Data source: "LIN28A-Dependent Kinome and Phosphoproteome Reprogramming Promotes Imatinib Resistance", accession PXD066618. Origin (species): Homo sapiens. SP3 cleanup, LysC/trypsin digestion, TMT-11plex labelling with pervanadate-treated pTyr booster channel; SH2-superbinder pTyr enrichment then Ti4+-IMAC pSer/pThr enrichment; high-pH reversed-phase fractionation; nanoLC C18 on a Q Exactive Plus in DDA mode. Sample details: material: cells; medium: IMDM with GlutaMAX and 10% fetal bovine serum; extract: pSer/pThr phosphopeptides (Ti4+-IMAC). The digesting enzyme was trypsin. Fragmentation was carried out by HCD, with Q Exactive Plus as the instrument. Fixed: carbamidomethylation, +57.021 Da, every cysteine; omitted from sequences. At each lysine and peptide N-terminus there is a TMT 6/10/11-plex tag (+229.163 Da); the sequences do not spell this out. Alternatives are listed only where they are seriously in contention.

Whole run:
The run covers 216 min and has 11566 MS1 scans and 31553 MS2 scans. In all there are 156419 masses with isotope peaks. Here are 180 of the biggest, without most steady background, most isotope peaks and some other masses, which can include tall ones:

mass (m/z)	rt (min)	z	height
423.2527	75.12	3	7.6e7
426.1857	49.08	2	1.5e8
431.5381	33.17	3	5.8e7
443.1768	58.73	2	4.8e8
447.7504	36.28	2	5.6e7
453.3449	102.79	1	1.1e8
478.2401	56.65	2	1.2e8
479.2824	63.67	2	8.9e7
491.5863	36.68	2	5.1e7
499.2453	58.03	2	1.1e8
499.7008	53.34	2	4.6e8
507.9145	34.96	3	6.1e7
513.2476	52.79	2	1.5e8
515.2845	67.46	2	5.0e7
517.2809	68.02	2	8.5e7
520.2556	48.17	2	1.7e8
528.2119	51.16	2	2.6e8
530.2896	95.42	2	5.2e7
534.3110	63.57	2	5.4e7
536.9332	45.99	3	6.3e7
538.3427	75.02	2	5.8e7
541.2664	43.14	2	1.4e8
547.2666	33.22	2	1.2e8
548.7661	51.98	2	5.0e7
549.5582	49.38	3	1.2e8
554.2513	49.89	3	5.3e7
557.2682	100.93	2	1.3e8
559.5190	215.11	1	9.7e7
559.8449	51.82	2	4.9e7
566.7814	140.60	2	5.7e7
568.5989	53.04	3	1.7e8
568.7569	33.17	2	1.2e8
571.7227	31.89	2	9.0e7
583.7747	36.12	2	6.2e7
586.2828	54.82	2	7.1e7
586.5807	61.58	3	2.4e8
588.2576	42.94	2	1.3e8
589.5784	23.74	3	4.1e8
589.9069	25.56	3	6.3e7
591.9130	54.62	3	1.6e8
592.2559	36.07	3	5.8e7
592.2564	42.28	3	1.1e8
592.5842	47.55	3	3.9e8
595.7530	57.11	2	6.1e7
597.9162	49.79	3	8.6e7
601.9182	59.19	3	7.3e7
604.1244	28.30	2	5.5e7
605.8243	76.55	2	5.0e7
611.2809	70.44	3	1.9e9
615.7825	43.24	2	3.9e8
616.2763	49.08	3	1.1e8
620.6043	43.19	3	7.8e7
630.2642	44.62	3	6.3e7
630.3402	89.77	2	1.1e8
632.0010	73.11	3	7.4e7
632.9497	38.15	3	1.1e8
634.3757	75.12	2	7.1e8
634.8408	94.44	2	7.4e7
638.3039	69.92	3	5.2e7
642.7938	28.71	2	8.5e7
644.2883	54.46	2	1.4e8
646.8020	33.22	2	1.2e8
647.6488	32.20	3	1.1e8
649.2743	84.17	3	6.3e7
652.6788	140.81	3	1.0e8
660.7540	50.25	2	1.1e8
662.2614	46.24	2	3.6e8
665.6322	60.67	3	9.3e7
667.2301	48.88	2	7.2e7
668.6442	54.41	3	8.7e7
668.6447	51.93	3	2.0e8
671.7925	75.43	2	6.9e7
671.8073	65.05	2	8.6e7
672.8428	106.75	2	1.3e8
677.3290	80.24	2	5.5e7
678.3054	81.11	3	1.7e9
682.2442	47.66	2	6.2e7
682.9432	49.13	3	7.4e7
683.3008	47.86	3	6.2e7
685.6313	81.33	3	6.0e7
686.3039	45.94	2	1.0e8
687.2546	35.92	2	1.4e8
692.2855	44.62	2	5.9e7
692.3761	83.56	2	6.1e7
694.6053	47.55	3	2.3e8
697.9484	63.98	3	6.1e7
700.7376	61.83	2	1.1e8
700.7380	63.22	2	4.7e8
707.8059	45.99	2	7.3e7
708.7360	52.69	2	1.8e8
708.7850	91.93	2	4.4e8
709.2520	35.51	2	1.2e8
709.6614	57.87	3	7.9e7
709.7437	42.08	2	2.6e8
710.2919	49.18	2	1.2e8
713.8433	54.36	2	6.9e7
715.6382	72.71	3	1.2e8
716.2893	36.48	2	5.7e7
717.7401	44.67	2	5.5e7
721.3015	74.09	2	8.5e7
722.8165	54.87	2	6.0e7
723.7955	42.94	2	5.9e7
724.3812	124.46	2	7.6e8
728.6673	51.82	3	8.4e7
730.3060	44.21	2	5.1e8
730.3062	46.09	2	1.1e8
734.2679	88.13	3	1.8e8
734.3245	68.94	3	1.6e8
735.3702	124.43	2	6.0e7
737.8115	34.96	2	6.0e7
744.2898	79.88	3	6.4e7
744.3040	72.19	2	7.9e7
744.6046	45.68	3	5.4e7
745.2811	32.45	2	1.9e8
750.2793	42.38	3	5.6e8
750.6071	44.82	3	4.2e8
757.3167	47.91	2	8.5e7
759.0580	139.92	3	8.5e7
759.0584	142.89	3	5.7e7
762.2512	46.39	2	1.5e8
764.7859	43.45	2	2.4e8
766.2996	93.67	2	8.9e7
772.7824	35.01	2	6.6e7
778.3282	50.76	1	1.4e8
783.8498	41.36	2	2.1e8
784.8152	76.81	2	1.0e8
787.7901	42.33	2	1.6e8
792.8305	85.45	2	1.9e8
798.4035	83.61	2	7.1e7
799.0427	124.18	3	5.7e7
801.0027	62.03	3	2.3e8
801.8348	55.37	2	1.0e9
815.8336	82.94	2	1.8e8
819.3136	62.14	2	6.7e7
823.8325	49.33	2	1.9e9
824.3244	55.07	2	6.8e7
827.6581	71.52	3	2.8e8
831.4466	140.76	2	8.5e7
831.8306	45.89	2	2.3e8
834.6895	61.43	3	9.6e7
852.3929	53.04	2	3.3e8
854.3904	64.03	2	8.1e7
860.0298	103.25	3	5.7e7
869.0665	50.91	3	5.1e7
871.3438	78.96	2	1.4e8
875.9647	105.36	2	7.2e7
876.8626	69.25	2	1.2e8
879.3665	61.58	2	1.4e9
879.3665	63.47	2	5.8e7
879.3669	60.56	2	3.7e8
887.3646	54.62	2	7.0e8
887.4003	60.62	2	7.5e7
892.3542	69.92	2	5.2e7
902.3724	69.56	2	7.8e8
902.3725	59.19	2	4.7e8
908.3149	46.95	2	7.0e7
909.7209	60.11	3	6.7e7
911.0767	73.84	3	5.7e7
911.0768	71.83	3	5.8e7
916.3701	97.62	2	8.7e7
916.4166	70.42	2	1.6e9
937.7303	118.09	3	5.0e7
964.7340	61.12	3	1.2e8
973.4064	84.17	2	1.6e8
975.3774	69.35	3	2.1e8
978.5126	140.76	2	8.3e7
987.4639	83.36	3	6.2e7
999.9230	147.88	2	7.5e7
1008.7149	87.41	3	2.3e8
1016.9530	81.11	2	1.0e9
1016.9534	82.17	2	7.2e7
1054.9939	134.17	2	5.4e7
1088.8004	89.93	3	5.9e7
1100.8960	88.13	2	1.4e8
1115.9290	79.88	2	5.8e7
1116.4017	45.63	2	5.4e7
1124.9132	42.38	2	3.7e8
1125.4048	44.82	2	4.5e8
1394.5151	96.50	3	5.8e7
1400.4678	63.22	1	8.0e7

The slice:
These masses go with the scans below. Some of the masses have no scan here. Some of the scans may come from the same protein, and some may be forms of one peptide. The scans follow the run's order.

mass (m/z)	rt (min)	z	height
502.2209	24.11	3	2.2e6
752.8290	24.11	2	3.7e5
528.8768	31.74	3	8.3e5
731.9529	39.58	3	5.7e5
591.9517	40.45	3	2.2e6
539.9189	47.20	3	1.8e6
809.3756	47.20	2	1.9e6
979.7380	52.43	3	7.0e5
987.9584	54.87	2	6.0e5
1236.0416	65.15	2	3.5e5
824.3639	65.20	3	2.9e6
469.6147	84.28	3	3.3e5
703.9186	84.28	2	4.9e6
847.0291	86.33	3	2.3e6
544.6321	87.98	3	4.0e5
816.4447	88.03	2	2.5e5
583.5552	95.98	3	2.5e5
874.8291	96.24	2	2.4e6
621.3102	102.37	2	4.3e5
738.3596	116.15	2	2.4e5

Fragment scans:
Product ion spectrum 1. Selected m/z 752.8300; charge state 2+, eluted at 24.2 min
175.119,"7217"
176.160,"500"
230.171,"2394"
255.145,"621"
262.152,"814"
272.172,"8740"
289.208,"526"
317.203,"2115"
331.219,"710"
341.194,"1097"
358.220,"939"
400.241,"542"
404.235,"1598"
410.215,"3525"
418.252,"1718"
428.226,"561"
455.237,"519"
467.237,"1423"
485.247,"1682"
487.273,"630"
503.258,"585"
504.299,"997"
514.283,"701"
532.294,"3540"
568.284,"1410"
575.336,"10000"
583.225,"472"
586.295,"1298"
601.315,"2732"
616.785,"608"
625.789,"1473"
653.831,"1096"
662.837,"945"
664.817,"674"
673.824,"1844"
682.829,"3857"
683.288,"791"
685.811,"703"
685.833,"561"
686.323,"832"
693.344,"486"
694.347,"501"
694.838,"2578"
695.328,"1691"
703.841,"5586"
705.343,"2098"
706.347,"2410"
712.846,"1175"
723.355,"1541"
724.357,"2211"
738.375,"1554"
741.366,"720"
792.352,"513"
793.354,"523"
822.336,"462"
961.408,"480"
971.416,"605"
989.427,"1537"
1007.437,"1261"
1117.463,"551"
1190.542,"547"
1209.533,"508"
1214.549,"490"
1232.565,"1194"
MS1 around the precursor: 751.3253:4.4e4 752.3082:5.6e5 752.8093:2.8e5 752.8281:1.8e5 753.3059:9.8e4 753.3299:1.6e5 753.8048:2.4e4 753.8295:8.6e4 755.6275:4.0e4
Peak annotations:
175.119  y1 +R
331.219  b1 +T
418.252  b2 +S
1007.437  b7
400.241  b2-H2O
487.273  b3-H2O
989.427  b7-H2O
1232.565  b9-H3PO4
616.785  b9-H3PO4++
703.841  precursor-H3PO4++
230.171  tag ion
Peptide call: TSSEEEDS[+79.9663]RR
Confidence in the match: fairly confident
Protein: Inositol hexakisphosphate and diphosphoinositol-pentakisphosphate kinase 2 (PPIP5K2, O43314)

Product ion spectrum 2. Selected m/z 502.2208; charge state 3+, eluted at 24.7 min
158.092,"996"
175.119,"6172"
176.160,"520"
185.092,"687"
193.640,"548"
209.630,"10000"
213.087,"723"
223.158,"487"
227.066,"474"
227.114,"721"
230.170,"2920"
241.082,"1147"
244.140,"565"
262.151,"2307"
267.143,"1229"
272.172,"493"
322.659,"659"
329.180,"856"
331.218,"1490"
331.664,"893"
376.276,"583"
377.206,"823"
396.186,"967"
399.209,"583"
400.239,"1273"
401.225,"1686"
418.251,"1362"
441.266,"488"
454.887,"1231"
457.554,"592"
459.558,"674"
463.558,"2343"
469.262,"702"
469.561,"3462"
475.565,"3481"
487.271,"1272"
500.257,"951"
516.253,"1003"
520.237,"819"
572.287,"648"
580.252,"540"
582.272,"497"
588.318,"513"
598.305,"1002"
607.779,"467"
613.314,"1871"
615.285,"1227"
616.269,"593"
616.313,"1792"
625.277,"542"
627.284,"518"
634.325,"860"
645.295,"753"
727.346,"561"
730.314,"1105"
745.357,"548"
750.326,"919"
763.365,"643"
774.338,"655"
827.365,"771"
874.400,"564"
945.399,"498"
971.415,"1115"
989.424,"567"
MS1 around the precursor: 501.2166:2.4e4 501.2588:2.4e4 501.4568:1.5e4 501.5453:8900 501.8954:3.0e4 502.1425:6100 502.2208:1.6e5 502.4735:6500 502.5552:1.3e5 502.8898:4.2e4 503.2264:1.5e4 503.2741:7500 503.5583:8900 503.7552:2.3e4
Peak annotations:
175.119  y1 +R
331.218  y2 +R
418.251  y3 +S
209.630  y3++
267.143  y4++ +D
331.664  y5++ +E
396.186  y6++ +E
158.092  y1-NH3
401.225  y3-NH3
516.253  y4-NH3
645.295  y5-NH3
322.659  y5-H2O++
774.338  y6-NH3
400.239  b2-H3PO4
487.271  b3-H3PO4
616.313  b4-H3PO4
745.357  b5-H3PO4
874.400  b6-H3PO4
989.424  b7-H3PO4
469.561  precursor-H3PO4+++
244.140  SR internal
230.170  tag ion
Peptide call: T[+79.9663]SSEEEDSRR
Confidence in the match: tentative
Other candidates: TS[+79.9663]SEEEDSRR (tentative)
Protein: Inositol hexakisphosphate and diphosphoinositol-pentakisphosphate kinase 2 (PPIP5K2, O43314)

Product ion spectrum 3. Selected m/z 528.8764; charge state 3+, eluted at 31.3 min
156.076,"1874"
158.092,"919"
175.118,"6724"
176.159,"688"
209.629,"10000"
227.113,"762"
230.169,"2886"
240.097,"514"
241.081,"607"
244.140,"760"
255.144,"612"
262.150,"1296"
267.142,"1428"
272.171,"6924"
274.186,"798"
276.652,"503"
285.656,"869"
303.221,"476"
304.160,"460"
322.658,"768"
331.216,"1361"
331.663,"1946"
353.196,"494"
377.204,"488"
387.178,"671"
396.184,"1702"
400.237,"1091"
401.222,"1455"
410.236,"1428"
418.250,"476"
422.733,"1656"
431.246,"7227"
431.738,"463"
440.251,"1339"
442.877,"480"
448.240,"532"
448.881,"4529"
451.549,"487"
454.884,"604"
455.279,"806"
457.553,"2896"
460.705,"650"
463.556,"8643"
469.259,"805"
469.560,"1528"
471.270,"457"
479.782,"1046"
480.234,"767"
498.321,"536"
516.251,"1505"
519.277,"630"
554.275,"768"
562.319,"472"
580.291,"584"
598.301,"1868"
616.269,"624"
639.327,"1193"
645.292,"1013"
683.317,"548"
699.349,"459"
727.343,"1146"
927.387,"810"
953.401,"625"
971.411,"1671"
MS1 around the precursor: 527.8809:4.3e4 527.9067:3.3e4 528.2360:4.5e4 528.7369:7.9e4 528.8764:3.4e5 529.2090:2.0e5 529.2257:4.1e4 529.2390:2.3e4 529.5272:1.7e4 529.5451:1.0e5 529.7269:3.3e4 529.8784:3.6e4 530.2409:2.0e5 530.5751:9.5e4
Peak annotations:
175.118  y1 +R
331.216  y2 +R
418.250  y3 +S
209.629  y3++
267.142  y4++ +D
331.663  y5++ +E
396.184  y6++ +E
460.705  y7++ +E
158.092  y1-NH3
401.222  y3-NH3
516.251  y4-NH3
645.292  y5-NH3
322.658  y5-H2O++
387.178  y6-H2O++
400.237  b2-H3PO4
230.169  tag ion
Peptide call: T[+79.9663]SS[+79.9663]EEEDSRR
Confidence in the match: leaning
Other candidates: TS[+79.9663]S[+79.9663]EEEDSRR (doubtful); T[+79.9663]S[+79.9663]SEEEDSRR (doubtful)
Protein: Inositol hexakisphosphate and diphosphoinositol-pentakisphosphate kinase 2 (PPIP5K2, O43314)

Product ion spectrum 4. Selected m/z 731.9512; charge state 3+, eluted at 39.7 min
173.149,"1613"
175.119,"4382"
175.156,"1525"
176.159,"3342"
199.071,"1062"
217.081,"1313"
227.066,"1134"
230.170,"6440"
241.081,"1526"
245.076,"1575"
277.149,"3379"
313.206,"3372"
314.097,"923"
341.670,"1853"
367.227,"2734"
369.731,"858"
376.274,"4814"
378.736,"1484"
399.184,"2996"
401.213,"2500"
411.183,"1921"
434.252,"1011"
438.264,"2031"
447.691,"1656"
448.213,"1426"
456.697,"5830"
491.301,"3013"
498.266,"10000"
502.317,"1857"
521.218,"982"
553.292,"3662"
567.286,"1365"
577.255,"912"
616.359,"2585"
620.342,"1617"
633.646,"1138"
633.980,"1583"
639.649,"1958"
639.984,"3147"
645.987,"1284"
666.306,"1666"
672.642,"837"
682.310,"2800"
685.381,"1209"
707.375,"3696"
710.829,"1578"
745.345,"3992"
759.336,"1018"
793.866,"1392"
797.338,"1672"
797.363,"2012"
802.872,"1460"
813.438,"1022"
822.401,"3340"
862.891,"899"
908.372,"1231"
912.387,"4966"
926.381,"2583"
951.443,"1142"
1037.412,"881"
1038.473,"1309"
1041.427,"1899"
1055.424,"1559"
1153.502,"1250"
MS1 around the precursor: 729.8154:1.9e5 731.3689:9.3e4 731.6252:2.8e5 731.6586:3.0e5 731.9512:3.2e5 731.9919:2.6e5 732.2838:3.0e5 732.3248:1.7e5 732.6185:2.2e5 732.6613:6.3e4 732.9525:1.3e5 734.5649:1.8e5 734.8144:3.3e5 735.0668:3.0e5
Peak annotations:
175.119  y1 +R
401.213  y3 +PE
498.266  y4 +P
367.227  b1 +H
438.264  b2 +A
553.292  b3 +D
277.149  b3++
341.670  b4++ +E
797.363  b5 +D
399.184  b5++
912.387  b6 +D
456.697  b6++
1041.427  b7 +E
521.218  b7++
567.286  y5-H3PO4
682.310  y6-H3PO4
797.338  y7-H3PO4
926.381  y8-H3PO4
1055.424  y9-H3PO4
447.691  b6-H2O++
217.081  DE-CO internal
227.066  DE-H2O internal
245.076  DE internal
230.170  tag ion
Peptide call: HADEDDEEEDDS[+79.9663]PPER
Confidence in the match: confident
Protein: Inositol hexakisphosphate and diphosphoinositol-pentakisphosphate kinase 2 (PPIP5K2, O43314)

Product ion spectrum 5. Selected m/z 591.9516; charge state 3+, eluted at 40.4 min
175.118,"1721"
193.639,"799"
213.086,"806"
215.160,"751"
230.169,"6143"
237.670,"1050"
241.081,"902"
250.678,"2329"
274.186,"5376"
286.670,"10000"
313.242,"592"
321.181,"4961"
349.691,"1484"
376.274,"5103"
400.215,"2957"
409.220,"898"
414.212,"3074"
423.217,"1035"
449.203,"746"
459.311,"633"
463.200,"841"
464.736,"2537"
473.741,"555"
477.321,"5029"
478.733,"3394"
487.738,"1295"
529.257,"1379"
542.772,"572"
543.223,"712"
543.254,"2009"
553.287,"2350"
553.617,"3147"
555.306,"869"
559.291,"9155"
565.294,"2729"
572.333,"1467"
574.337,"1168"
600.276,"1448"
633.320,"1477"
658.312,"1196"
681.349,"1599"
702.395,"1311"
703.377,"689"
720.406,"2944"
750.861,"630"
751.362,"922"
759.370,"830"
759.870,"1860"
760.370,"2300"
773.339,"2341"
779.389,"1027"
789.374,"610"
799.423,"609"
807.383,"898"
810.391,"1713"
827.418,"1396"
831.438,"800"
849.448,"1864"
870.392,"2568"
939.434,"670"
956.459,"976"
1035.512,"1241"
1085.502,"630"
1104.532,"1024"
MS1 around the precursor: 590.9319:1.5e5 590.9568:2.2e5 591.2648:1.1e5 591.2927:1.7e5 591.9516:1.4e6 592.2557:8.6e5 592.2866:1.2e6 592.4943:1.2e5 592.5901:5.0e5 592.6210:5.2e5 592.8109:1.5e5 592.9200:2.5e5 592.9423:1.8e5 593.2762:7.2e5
Peak annotations:
376.274  y1 +K
477.321  y2 +T
720.406  y4 +EN
849.448  y5 +E
1035.512  y7 +GE
193.639  b1++ +R
572.333  b3 +AD
286.670  b3++
463.200  b6++ +S[+79.9663]GE
459.311  y2-H2O
574.337  y3-NH3
702.395  y4-H2O
703.377  y4-NH3
831.438  y5-H2O
1104.532  y8-H3PO4
555.306  b3-NH3
321.181  b4-H3PO4++
349.691  b5-H3PO4++
827.418  b6-H3PO4
414.212  b6-H3PO4++
956.459  b7-H3PO4
478.733  b7-H3PO4++
1085.502  b8-H3PO4
543.254  b8-H3PO4++
600.276  b9-H3PO4++
559.291  precursor-H3PO4+++
230.169  tag ion
Peptide call: RADS[+79.9663]GEEENTK
Confidence in the match: confident
Protein: Protein PBDC1 (PBDC1, Q9BVG4)

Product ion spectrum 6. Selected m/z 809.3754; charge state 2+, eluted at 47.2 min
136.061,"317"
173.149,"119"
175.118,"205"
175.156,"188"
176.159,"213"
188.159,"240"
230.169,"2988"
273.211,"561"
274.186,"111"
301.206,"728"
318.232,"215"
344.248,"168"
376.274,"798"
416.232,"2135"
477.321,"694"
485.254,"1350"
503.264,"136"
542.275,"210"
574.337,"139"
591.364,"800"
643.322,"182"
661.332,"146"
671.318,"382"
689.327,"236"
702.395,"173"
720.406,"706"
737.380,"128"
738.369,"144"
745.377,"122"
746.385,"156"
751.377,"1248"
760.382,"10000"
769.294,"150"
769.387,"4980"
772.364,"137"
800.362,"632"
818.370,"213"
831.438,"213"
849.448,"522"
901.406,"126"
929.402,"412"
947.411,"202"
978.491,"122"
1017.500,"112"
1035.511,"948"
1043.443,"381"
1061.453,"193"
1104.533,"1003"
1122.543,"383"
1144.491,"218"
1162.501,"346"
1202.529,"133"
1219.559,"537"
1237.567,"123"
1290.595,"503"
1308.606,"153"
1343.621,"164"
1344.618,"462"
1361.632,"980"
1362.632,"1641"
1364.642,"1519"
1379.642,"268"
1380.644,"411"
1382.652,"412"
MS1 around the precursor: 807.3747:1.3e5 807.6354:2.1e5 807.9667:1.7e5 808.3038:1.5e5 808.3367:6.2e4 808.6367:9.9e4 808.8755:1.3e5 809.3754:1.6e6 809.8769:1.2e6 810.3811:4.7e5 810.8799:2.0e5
Compared with scan 5, the neutral mass is about 156.10 Da lighter. The peaks in common include that scan's y1, y2, y4, y5 and y7. Shifted by that mass: scan 5's b3 to 416.232 (b2 here).
Peak annotations:
376.274  y1 +K
477.321  y2 +T
591.364  y3 +N
720.406  y4 +E
849.448  y5 +E
978.491  y6 +E
1035.511  y7 +G
301.206  b1 +A
416.232  b2 +D
769.294  b5 +S[+79.9663]GE
574.337  y3-NH3
702.395  y4-H2O
831.438  y5-H2O
1017.500  y7-H2O
1104.533  y8-H3PO4
1219.559  y9-H3PO4
485.254  b3-H3PO4
542.275  b4-H3PO4
671.318  b5-H3PO4
929.402  b7-H3PO4
1043.443  b8-H3PO4
1144.491  b9-H3PO4
273.211  a1
760.382  precursor-H3PO4++
800.362  precursor-H2O++
230.169  tag ion
Peptide call: ADS[+79.9663]GEEENTK
Confidence in the match: confident
Protein: Protein PBDC1 (PBDC1, Q9BVG4)

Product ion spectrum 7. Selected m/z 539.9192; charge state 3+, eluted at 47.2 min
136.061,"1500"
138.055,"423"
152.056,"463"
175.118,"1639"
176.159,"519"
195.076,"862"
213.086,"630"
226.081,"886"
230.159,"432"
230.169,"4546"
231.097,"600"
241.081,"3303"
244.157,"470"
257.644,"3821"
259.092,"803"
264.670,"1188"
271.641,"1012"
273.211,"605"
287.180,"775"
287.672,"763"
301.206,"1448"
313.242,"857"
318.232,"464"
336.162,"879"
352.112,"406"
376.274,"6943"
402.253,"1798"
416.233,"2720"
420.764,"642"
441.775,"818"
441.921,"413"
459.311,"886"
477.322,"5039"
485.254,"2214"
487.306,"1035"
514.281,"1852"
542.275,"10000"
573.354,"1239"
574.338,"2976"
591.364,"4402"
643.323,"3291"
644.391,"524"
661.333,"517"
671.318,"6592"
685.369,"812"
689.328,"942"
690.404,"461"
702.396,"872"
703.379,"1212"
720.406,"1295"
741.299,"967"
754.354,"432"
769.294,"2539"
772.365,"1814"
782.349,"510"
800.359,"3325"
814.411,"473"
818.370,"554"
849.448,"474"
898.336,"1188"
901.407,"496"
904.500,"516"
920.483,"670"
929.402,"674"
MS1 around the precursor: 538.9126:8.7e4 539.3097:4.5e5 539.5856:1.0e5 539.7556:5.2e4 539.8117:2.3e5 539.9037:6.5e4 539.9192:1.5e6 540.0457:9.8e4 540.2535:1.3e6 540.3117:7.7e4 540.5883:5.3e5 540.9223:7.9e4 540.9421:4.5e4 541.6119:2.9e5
The same neutral mass as scan 6, in a different charge state and at about the same time. Shared peaks include that scan's b1, b2, b5, y1, y2, y3, y4 and y5.
Peak annotations:
376.274  y1 +K
477.322  y2 +T
591.364  y3 +N
720.406  y4 +E
849.448  y5 +E
301.206  b1 +A
416.233  b2 +D
769.294  b5 +S[+79.9663]GE
898.336  b6 +E
459.311  y2-H2O
230.159  y2-H2O++
573.354  y3-H2O
574.338  y3-NH3
287.180  y3-H2O++
287.672  y3-NH3++
702.396  y4-H2O
703.379  y4-NH3
485.254  b3-H3PO4
542.275  b4-H3PO4
671.318  b5-H3PO4
800.359  b6-H3PO4
929.402  b7-H3PO4
273.211  a1
741.299  a5
231.097  EE-CO internal
241.081  EE-H2O internal
259.092  EE internal
230.169  tag ion
Peptide call: ADS[+79.9663]GEEENTK
Confidence in the match: confident
Protein: Protein PBDC1 (PBDC1, Q9BVG4)

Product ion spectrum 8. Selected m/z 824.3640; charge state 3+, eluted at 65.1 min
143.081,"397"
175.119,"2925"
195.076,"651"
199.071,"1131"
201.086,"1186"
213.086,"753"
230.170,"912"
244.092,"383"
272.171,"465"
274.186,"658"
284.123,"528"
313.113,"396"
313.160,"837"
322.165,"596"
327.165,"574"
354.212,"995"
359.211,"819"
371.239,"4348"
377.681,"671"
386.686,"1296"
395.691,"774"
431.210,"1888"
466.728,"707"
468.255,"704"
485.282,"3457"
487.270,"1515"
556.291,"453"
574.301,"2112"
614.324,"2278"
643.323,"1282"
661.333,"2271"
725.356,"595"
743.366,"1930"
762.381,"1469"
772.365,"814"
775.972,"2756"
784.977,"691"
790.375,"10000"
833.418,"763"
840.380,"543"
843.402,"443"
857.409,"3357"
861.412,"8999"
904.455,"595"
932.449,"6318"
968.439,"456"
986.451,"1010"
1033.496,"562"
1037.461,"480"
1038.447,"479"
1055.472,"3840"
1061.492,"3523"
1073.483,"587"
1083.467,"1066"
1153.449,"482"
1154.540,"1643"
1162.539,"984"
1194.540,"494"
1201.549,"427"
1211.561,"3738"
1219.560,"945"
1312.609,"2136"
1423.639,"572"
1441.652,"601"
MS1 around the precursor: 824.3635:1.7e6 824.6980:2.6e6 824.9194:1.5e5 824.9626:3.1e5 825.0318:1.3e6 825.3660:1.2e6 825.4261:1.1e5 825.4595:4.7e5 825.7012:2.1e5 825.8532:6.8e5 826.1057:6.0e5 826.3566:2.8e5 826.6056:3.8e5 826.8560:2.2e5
Peak annotations:
175.119  y1 +R
274.186  y2 +V
371.239  y3 +P
485.282  y4 +N
614.324  y5 +E
743.366  y6 +E
857.409  y7 +N
986.451  y8 +E
1153.449  y9 +S[+79.9663]
359.211  b1 +E
487.270  b2 +Q
574.301  b3 +S
661.333  b4 +S
790.375  b5 +E
861.412  b6 +A
932.449  b7 +A
1061.492  b8 +E
1162.539  b9 +T
1219.560  b10 +G
354.212  y3-NH3
468.255  y4-NH3
725.356  y6-H2O
840.380  y7-NH3
968.439  y8-H2O
1055.472  y9-H3PO4
1154.540  y10-H3PO4
1211.561  y11-H3PO4
1312.609  y12-H3PO4
1441.652  y13-H3PO4
556.291  b3-H2O
643.323  b4-H2O
772.365  b5-H2O
843.402  b6-H2O
1201.549  b10-H2O
762.381  a5
833.418  a6
904.455  a7
1033.496  a8
143.081  AA internal
201.086  EA internal
244.092  EN internal
230.170  tag ion
Peptide call: EQSSEAAETGVS[+79.9663]ENEENPVR
Confidence in the match: confident
Protein: Sister chromatid cohesion protein PDS5 homolog A (PDS5A, Q29RF7)

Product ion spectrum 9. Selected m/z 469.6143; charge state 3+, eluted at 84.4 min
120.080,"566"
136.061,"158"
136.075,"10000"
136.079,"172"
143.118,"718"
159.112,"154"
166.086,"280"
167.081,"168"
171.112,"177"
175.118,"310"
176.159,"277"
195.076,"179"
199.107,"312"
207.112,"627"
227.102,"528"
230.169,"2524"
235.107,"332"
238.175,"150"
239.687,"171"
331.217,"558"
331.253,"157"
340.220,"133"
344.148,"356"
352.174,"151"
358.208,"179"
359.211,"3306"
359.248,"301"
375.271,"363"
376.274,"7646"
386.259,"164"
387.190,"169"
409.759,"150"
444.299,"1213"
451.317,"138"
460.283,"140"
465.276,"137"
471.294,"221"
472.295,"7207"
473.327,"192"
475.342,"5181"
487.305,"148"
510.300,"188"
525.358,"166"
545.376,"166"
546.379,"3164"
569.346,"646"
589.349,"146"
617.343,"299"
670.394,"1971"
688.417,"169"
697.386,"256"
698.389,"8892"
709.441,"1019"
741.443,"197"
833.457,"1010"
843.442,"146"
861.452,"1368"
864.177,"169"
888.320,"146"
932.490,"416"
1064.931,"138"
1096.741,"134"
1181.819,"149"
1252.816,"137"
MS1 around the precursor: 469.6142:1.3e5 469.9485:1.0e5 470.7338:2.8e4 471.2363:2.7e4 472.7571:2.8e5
Peak annotations:
376.274  y1 +K
475.342  y2 +V
238.175  y2++
546.379  y3 +A
709.441  y4 +Y
359.211  b1 +E
472.295  b2 +L
569.346  b3 +P
698.389  b4 +E
861.452  b5 +Y
932.490  b6 +A
359.248  y1-NH3
843.442  b5-H2O
331.217  a1
444.299  a2
670.394  a4
833.457  a5
143.118  AV-CO internal
171.112  AV internal
199.107  PE-CO internal
207.112  YA-CO internal
227.102  PE internal
235.107  YA internal
136.075  Y immonium
230.169  tag ion
Peptide call: ELPEYAVK
Confidence in the match: confident
Protein: Vitamin D-binding protein (GC, Q3MHN5, Bos taurus), a common contaminant

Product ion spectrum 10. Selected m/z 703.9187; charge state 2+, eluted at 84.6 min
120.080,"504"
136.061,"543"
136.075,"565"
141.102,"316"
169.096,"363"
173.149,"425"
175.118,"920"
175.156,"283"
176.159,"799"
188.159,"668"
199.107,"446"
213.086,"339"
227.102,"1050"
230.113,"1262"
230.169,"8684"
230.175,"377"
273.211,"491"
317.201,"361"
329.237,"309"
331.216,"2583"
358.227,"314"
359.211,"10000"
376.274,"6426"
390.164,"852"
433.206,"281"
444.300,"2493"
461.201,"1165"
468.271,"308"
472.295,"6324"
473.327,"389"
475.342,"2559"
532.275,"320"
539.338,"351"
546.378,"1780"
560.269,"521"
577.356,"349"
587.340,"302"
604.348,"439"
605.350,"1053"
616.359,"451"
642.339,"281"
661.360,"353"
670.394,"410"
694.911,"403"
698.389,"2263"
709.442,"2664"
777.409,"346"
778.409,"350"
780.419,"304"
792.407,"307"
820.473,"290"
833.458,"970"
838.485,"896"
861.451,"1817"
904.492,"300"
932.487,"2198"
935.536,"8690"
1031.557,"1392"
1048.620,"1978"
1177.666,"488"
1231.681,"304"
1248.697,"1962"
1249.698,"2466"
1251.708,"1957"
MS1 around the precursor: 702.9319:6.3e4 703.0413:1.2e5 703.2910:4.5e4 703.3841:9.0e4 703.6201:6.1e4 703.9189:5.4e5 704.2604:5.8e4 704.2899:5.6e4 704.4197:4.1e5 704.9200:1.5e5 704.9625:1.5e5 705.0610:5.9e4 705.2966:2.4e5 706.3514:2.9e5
Same neutral mass as scan 9, at another charge and at about the same time. The peaks in common include scan 9's b2, b4, b5, b6, y1, y2, y3 and y4.
Peak annotations:
376.274  y1 +K
475.342  y2 +V
546.378  y3 +A
709.442  y4 +Y
838.485  y5 +E
935.536  y6 +P
468.271  y6++
1048.620  y7 +L
359.211  b1 +E
472.295  b2 +L
698.389  b4 +PE
861.451  b5 +Y
932.487  b6 +A
1031.557  b7 +V
820.473  y5-H2O
331.216  a1
444.300  a2
670.394  a4
833.458  a5
904.492  a6
694.911  precursor-H2O++
199.107  PE-CO internal
227.102  PE internal
390.164  PEY internal
461.201  PEYA internal
560.269  PEYAV internal
136.075  Y immonium
230.169  tag ion
Peptide call: ELPEYAVK
Confidence in the match: confident
Protein: Vitamin D-binding protein (GC, Q3MHN5, Bos taurus), a common contaminant

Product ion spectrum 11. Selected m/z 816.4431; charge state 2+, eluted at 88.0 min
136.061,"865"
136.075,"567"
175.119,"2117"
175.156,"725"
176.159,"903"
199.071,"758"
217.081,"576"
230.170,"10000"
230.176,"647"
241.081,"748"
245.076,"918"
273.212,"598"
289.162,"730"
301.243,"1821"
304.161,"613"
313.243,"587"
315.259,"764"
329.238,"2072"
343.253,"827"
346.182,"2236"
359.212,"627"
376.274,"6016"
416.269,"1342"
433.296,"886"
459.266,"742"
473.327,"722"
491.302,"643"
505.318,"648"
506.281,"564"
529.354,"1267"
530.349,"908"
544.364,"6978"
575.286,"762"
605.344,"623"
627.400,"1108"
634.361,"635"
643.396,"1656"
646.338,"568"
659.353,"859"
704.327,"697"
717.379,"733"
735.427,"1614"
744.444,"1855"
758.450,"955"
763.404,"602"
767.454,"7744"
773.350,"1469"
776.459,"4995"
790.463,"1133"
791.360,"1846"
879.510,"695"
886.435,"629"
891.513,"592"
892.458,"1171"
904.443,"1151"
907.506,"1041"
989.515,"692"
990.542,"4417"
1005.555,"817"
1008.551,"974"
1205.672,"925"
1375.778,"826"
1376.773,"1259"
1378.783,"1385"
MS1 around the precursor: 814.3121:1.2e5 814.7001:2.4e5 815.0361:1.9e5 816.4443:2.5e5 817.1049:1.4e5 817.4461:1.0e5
Peak annotations:
376.274  y1 +K
544.364  y3 +PA
329.238  b1 +V
416.269  b2 +S
529.354  b3 +L
643.396  b4 +N
744.444  b5 +T
907.506  b6 +Y
627.400  y4-H3PO4
790.463  y5-H3PO4
891.513  y6-H3PO4
1005.555  y7-H3PO4
1205.672  y9-H3PO4
990.542  b7-H3PO4
301.243  a1
879.510  a6
767.454  precursor-H3PO4++
136.075  Y immonium
230.170  tag ion
Peptide call: VSLNTYT[+79.9663]PAK
Confidence in the match: confident
Protein: Inositol hexakisphosphate and diphosphoinositol-pentakisphosphate kinase 2 (PPIP5K2, O43314)

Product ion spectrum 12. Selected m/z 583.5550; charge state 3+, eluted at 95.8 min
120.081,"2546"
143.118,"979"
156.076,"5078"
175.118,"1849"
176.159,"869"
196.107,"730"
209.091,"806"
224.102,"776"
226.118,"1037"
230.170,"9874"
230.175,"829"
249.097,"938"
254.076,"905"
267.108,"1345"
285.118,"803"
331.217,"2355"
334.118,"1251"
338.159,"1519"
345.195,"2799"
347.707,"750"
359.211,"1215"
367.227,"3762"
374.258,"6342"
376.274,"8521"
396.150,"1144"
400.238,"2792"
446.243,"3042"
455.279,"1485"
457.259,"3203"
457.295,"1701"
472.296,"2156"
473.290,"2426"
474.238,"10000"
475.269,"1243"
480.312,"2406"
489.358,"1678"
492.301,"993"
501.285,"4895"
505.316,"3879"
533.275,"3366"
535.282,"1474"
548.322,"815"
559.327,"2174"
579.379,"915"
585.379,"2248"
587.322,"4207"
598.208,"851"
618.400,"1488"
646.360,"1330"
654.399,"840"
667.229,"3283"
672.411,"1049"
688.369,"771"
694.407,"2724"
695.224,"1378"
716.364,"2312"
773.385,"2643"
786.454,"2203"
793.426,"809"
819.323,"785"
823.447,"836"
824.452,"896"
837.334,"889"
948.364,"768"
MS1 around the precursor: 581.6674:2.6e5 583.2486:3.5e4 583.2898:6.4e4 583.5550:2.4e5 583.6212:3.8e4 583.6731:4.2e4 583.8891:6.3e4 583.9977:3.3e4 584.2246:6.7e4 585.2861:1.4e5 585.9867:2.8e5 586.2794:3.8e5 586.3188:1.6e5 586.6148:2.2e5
Peak annotations:
156.076  y1 +H
285.118  y2 +E
345.195  b1 +D
474.238  b2 +E
587.322  b3 +I
716.364  b4 +E
773.385  b5 +G
267.108  y2-H2O
396.150  y3-H2O
598.208  y5-H3PO4
446.243  a2
559.327  a3
688.369  a4
230.170  tag ion
Peptide call: DEIEGLS[+79.9663]S[+79.9663]DEEH
Confidence in the match: confident
Protein: Alpha- and gamma-adaptin-binding protein p34 (AAGAB, Q6PD74)

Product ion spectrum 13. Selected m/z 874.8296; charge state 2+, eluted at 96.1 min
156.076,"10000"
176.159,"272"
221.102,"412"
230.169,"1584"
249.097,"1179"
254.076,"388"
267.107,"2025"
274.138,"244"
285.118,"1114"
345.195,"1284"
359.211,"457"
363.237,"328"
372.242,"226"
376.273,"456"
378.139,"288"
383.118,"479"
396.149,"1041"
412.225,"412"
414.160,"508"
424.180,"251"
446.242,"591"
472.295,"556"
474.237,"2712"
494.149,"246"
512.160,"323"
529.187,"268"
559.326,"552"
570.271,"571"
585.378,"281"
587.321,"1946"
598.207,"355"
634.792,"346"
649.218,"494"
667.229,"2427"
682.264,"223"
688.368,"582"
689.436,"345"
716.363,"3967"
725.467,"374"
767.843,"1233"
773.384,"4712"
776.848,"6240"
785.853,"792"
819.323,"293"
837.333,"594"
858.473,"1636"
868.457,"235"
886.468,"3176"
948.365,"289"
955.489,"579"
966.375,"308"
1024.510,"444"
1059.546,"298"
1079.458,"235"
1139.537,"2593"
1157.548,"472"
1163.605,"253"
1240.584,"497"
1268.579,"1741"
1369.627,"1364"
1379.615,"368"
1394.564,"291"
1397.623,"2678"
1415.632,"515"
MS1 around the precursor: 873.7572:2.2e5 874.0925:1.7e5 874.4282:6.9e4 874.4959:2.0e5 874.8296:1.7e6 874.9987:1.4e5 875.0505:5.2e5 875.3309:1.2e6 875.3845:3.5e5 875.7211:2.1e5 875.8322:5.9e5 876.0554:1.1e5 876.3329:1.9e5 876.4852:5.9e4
Same neutral mass as scan 12, at another charge and at about the same time. Recurring here: that scan's b1, b2, b3, b4, b5, y1 and y2.
Peak annotations:
156.076  y1 +H
285.118  y2 +E
414.160  y3 +E
529.187  y4 +D
345.195  b1 +D
474.237  b2 +E
587.321  b3 +I
716.363  b4 +E
773.384  b5 +G
886.468  b6 +L
267.107  y2-H2O
396.149  y3-H2O
598.207  y5-H3PO4
868.457  b6-H2O
955.489  b7-H3PO4
446.242  a2
559.326  a3
688.368  a4
858.473  a6
230.169  tag ion
Peptide call: DEIEGLS[+79.9663]S[+79.9663]DEEH
Confidence in the match: confident
Protein: Alpha- and gamma-adaptin-binding protein p34 (AAGAB, Q6PD74)

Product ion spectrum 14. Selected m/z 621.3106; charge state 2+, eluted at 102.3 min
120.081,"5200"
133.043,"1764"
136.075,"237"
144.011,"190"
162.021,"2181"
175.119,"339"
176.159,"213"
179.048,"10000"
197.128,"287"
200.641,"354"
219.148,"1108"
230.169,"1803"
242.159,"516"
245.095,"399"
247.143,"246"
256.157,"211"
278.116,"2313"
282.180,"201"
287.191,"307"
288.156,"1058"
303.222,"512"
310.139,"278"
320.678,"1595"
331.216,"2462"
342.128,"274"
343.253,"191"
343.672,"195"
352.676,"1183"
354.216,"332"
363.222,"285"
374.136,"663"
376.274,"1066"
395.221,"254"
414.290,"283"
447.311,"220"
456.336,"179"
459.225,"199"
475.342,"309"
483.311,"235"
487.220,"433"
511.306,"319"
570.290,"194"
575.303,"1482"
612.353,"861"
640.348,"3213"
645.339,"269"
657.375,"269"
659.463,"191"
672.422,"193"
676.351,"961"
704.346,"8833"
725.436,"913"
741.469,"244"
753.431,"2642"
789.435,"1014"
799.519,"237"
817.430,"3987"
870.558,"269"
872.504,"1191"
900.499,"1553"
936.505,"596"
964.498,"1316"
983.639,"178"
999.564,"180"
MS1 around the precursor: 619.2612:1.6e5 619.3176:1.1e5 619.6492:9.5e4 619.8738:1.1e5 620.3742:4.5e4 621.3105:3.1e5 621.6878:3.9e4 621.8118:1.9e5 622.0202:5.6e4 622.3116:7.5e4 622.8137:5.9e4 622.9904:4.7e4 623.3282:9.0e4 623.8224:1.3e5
Peak annotations:
179.048  y1 +C
278.116  y2 +V
331.216  b1 +T
575.303  b3 +PM[+15.9949]
704.346  b4 +E
817.430  b5 +I
964.498  b6 +F
511.306  b3-CH4SO
640.348  b4-CH4SO
753.431  b5-CH4SO
900.499  b6-CH4SO
999.564  b7-CH4SO
303.222  a1
676.351  a4
789.435  a5
936.505  a6
219.148  FV-CO internal
245.095  PM[+15.9949] internal
247.143  FV internal
374.136  PM[+15.9949]E internal
487.220  PM[+15.9949]EI internal
120.081  F immonium
133.043  C(cam) immonium
230.169  tag ion
Peptide call: TPM[+15.9949]EIFVC
Confidence in the match: confident
Protein: Vitamin D-binding protein (GC, Q3MHN5, Bos taurus), a common contaminant

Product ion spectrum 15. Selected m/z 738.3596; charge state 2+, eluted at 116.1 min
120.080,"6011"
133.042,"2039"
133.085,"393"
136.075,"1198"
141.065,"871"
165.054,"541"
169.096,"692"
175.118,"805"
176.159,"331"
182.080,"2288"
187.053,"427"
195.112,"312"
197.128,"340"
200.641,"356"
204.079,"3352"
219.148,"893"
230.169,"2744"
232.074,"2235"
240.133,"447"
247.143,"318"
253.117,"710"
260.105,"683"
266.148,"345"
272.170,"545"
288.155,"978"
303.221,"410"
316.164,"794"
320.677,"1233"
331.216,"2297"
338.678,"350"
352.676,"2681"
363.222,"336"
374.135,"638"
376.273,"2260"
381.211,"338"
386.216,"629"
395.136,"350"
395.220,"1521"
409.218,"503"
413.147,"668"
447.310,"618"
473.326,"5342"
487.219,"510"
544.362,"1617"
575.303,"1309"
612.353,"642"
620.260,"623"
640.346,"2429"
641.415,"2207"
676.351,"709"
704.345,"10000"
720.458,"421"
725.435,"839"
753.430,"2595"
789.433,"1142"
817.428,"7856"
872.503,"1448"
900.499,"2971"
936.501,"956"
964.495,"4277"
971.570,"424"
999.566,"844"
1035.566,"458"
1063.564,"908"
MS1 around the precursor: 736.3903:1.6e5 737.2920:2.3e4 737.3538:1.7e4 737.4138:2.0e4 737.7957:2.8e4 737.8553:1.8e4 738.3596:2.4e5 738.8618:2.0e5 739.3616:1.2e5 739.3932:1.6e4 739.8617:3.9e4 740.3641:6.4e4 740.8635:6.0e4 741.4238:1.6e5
Against scan 14, this peptide measures about 234.10 Da heavier. The peaks in common include scan 14's b1, b3, b4, b5 and b6. Moved by the same mass: that scan's y1 to 413.147 (y3 here).
Peak annotations:
182.080  y1 +Y
253.117  y2 +A
413.147  y3 +C
331.216  b1 +T
575.303  b3 +PM[+15.9949]
704.345  b4 +E
817.428  b5 +I
964.495  b6 +F
1063.564  b7 +V
395.136  y3-H2O
640.346  b4-CH4SO
753.430  b5-CH4SO
900.499  b6-CH4SO
999.566  b7-CH4SO
303.221  a1
676.351  a4
789.433  a5
936.501  a6
1035.566  a7
374.135  PM[+15.9949]E internal
487.219  PM[+15.9949]EI internal
120.080  F immonium
133.042  C(cam) immonium
136.075  Y immonium
230.169  tag ion
Peptide call: TPM[+15.9949]EIFVCAY
Confidence in the match: confident
Protein: Vitamin D-binding protein (GC, Q3MHN5, Bos taurus), a common contaminant

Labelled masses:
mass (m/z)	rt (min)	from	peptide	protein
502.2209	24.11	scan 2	T[+79.9663]SSEEEDSRR (site uncertain)	PPIP5K2
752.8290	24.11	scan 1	TSSEEEDS[+79.9663]RR	PPIP5K2
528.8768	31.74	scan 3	T[+79.9663]SS[+79.9663]EEEDSRR (site uncertain)	PPIP5K2
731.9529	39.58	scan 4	HADEDDEEEDDS[+79.9663]PPER	PPIP5K2
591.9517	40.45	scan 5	RADS[+79.9663]GEEENTK	PBDC1
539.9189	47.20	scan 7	ADS[+79.9663]GEEENTK	PBDC1
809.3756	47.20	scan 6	ADS[+79.9663]GEEENTK	PBDC1
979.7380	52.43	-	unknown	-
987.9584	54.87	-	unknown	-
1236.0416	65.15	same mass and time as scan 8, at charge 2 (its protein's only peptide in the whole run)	EQSSEAAETGVS[+79.9663]ENEENPVR	PDS5A (rests on one peptide)
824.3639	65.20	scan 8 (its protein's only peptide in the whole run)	EQSSEAAETGVS[+79.9663]ENEENPVR	PDS5A (rests on one peptide)
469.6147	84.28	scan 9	ELPEYAVK	GC of Bos taurus, a contaminant
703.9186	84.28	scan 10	ELPEYAVK	GC of Bos taurus, a contaminant
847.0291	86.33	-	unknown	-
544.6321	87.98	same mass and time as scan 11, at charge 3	VSLNTYT[+79.9663]PAK	PPIP5K2
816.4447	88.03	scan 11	VSLNTYT[+79.9663]PAK	PPIP5K2
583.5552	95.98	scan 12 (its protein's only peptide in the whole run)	DEIEGLS[+79.9663]S[+79.9663]DEEH	AAGAB (rests on one peptide)
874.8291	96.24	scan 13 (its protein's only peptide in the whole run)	DEIEGLS[+79.9663]S[+79.9663]DEEH	AAGAB (rests on one peptide)
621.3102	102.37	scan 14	TPM[+15.9949]EIFVC	GC of Bos taurus, a contaminant
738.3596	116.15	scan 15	TPM[+15.9949]EIFVCAY	GC of Bos taurus, a contaminant

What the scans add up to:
- Scans 1, 2, 3, 4 and 11: 3 peptides of Inositol hexakisphosphate and diphosphoinositol-pentakisphosphate kinase 2 (PPIP5K2, O43314). These scans cover residues 27-42, 491-500 and 1179-1188 of its 1243 residues.
- Scans 5, 6 and 7: 2 peptides of Protein PBDC1 (PBDC1, Q9BVG4). These scans cover residues 178-188 of its 233 residues.
- Scans 9, 10, 14 and 15: 3 peptides of Vitamin D-binding protein (GC, Q3MHN5, Bos taurus), a common contaminant. These scans cover residues 276-283 and 303-312 of its 474 residues.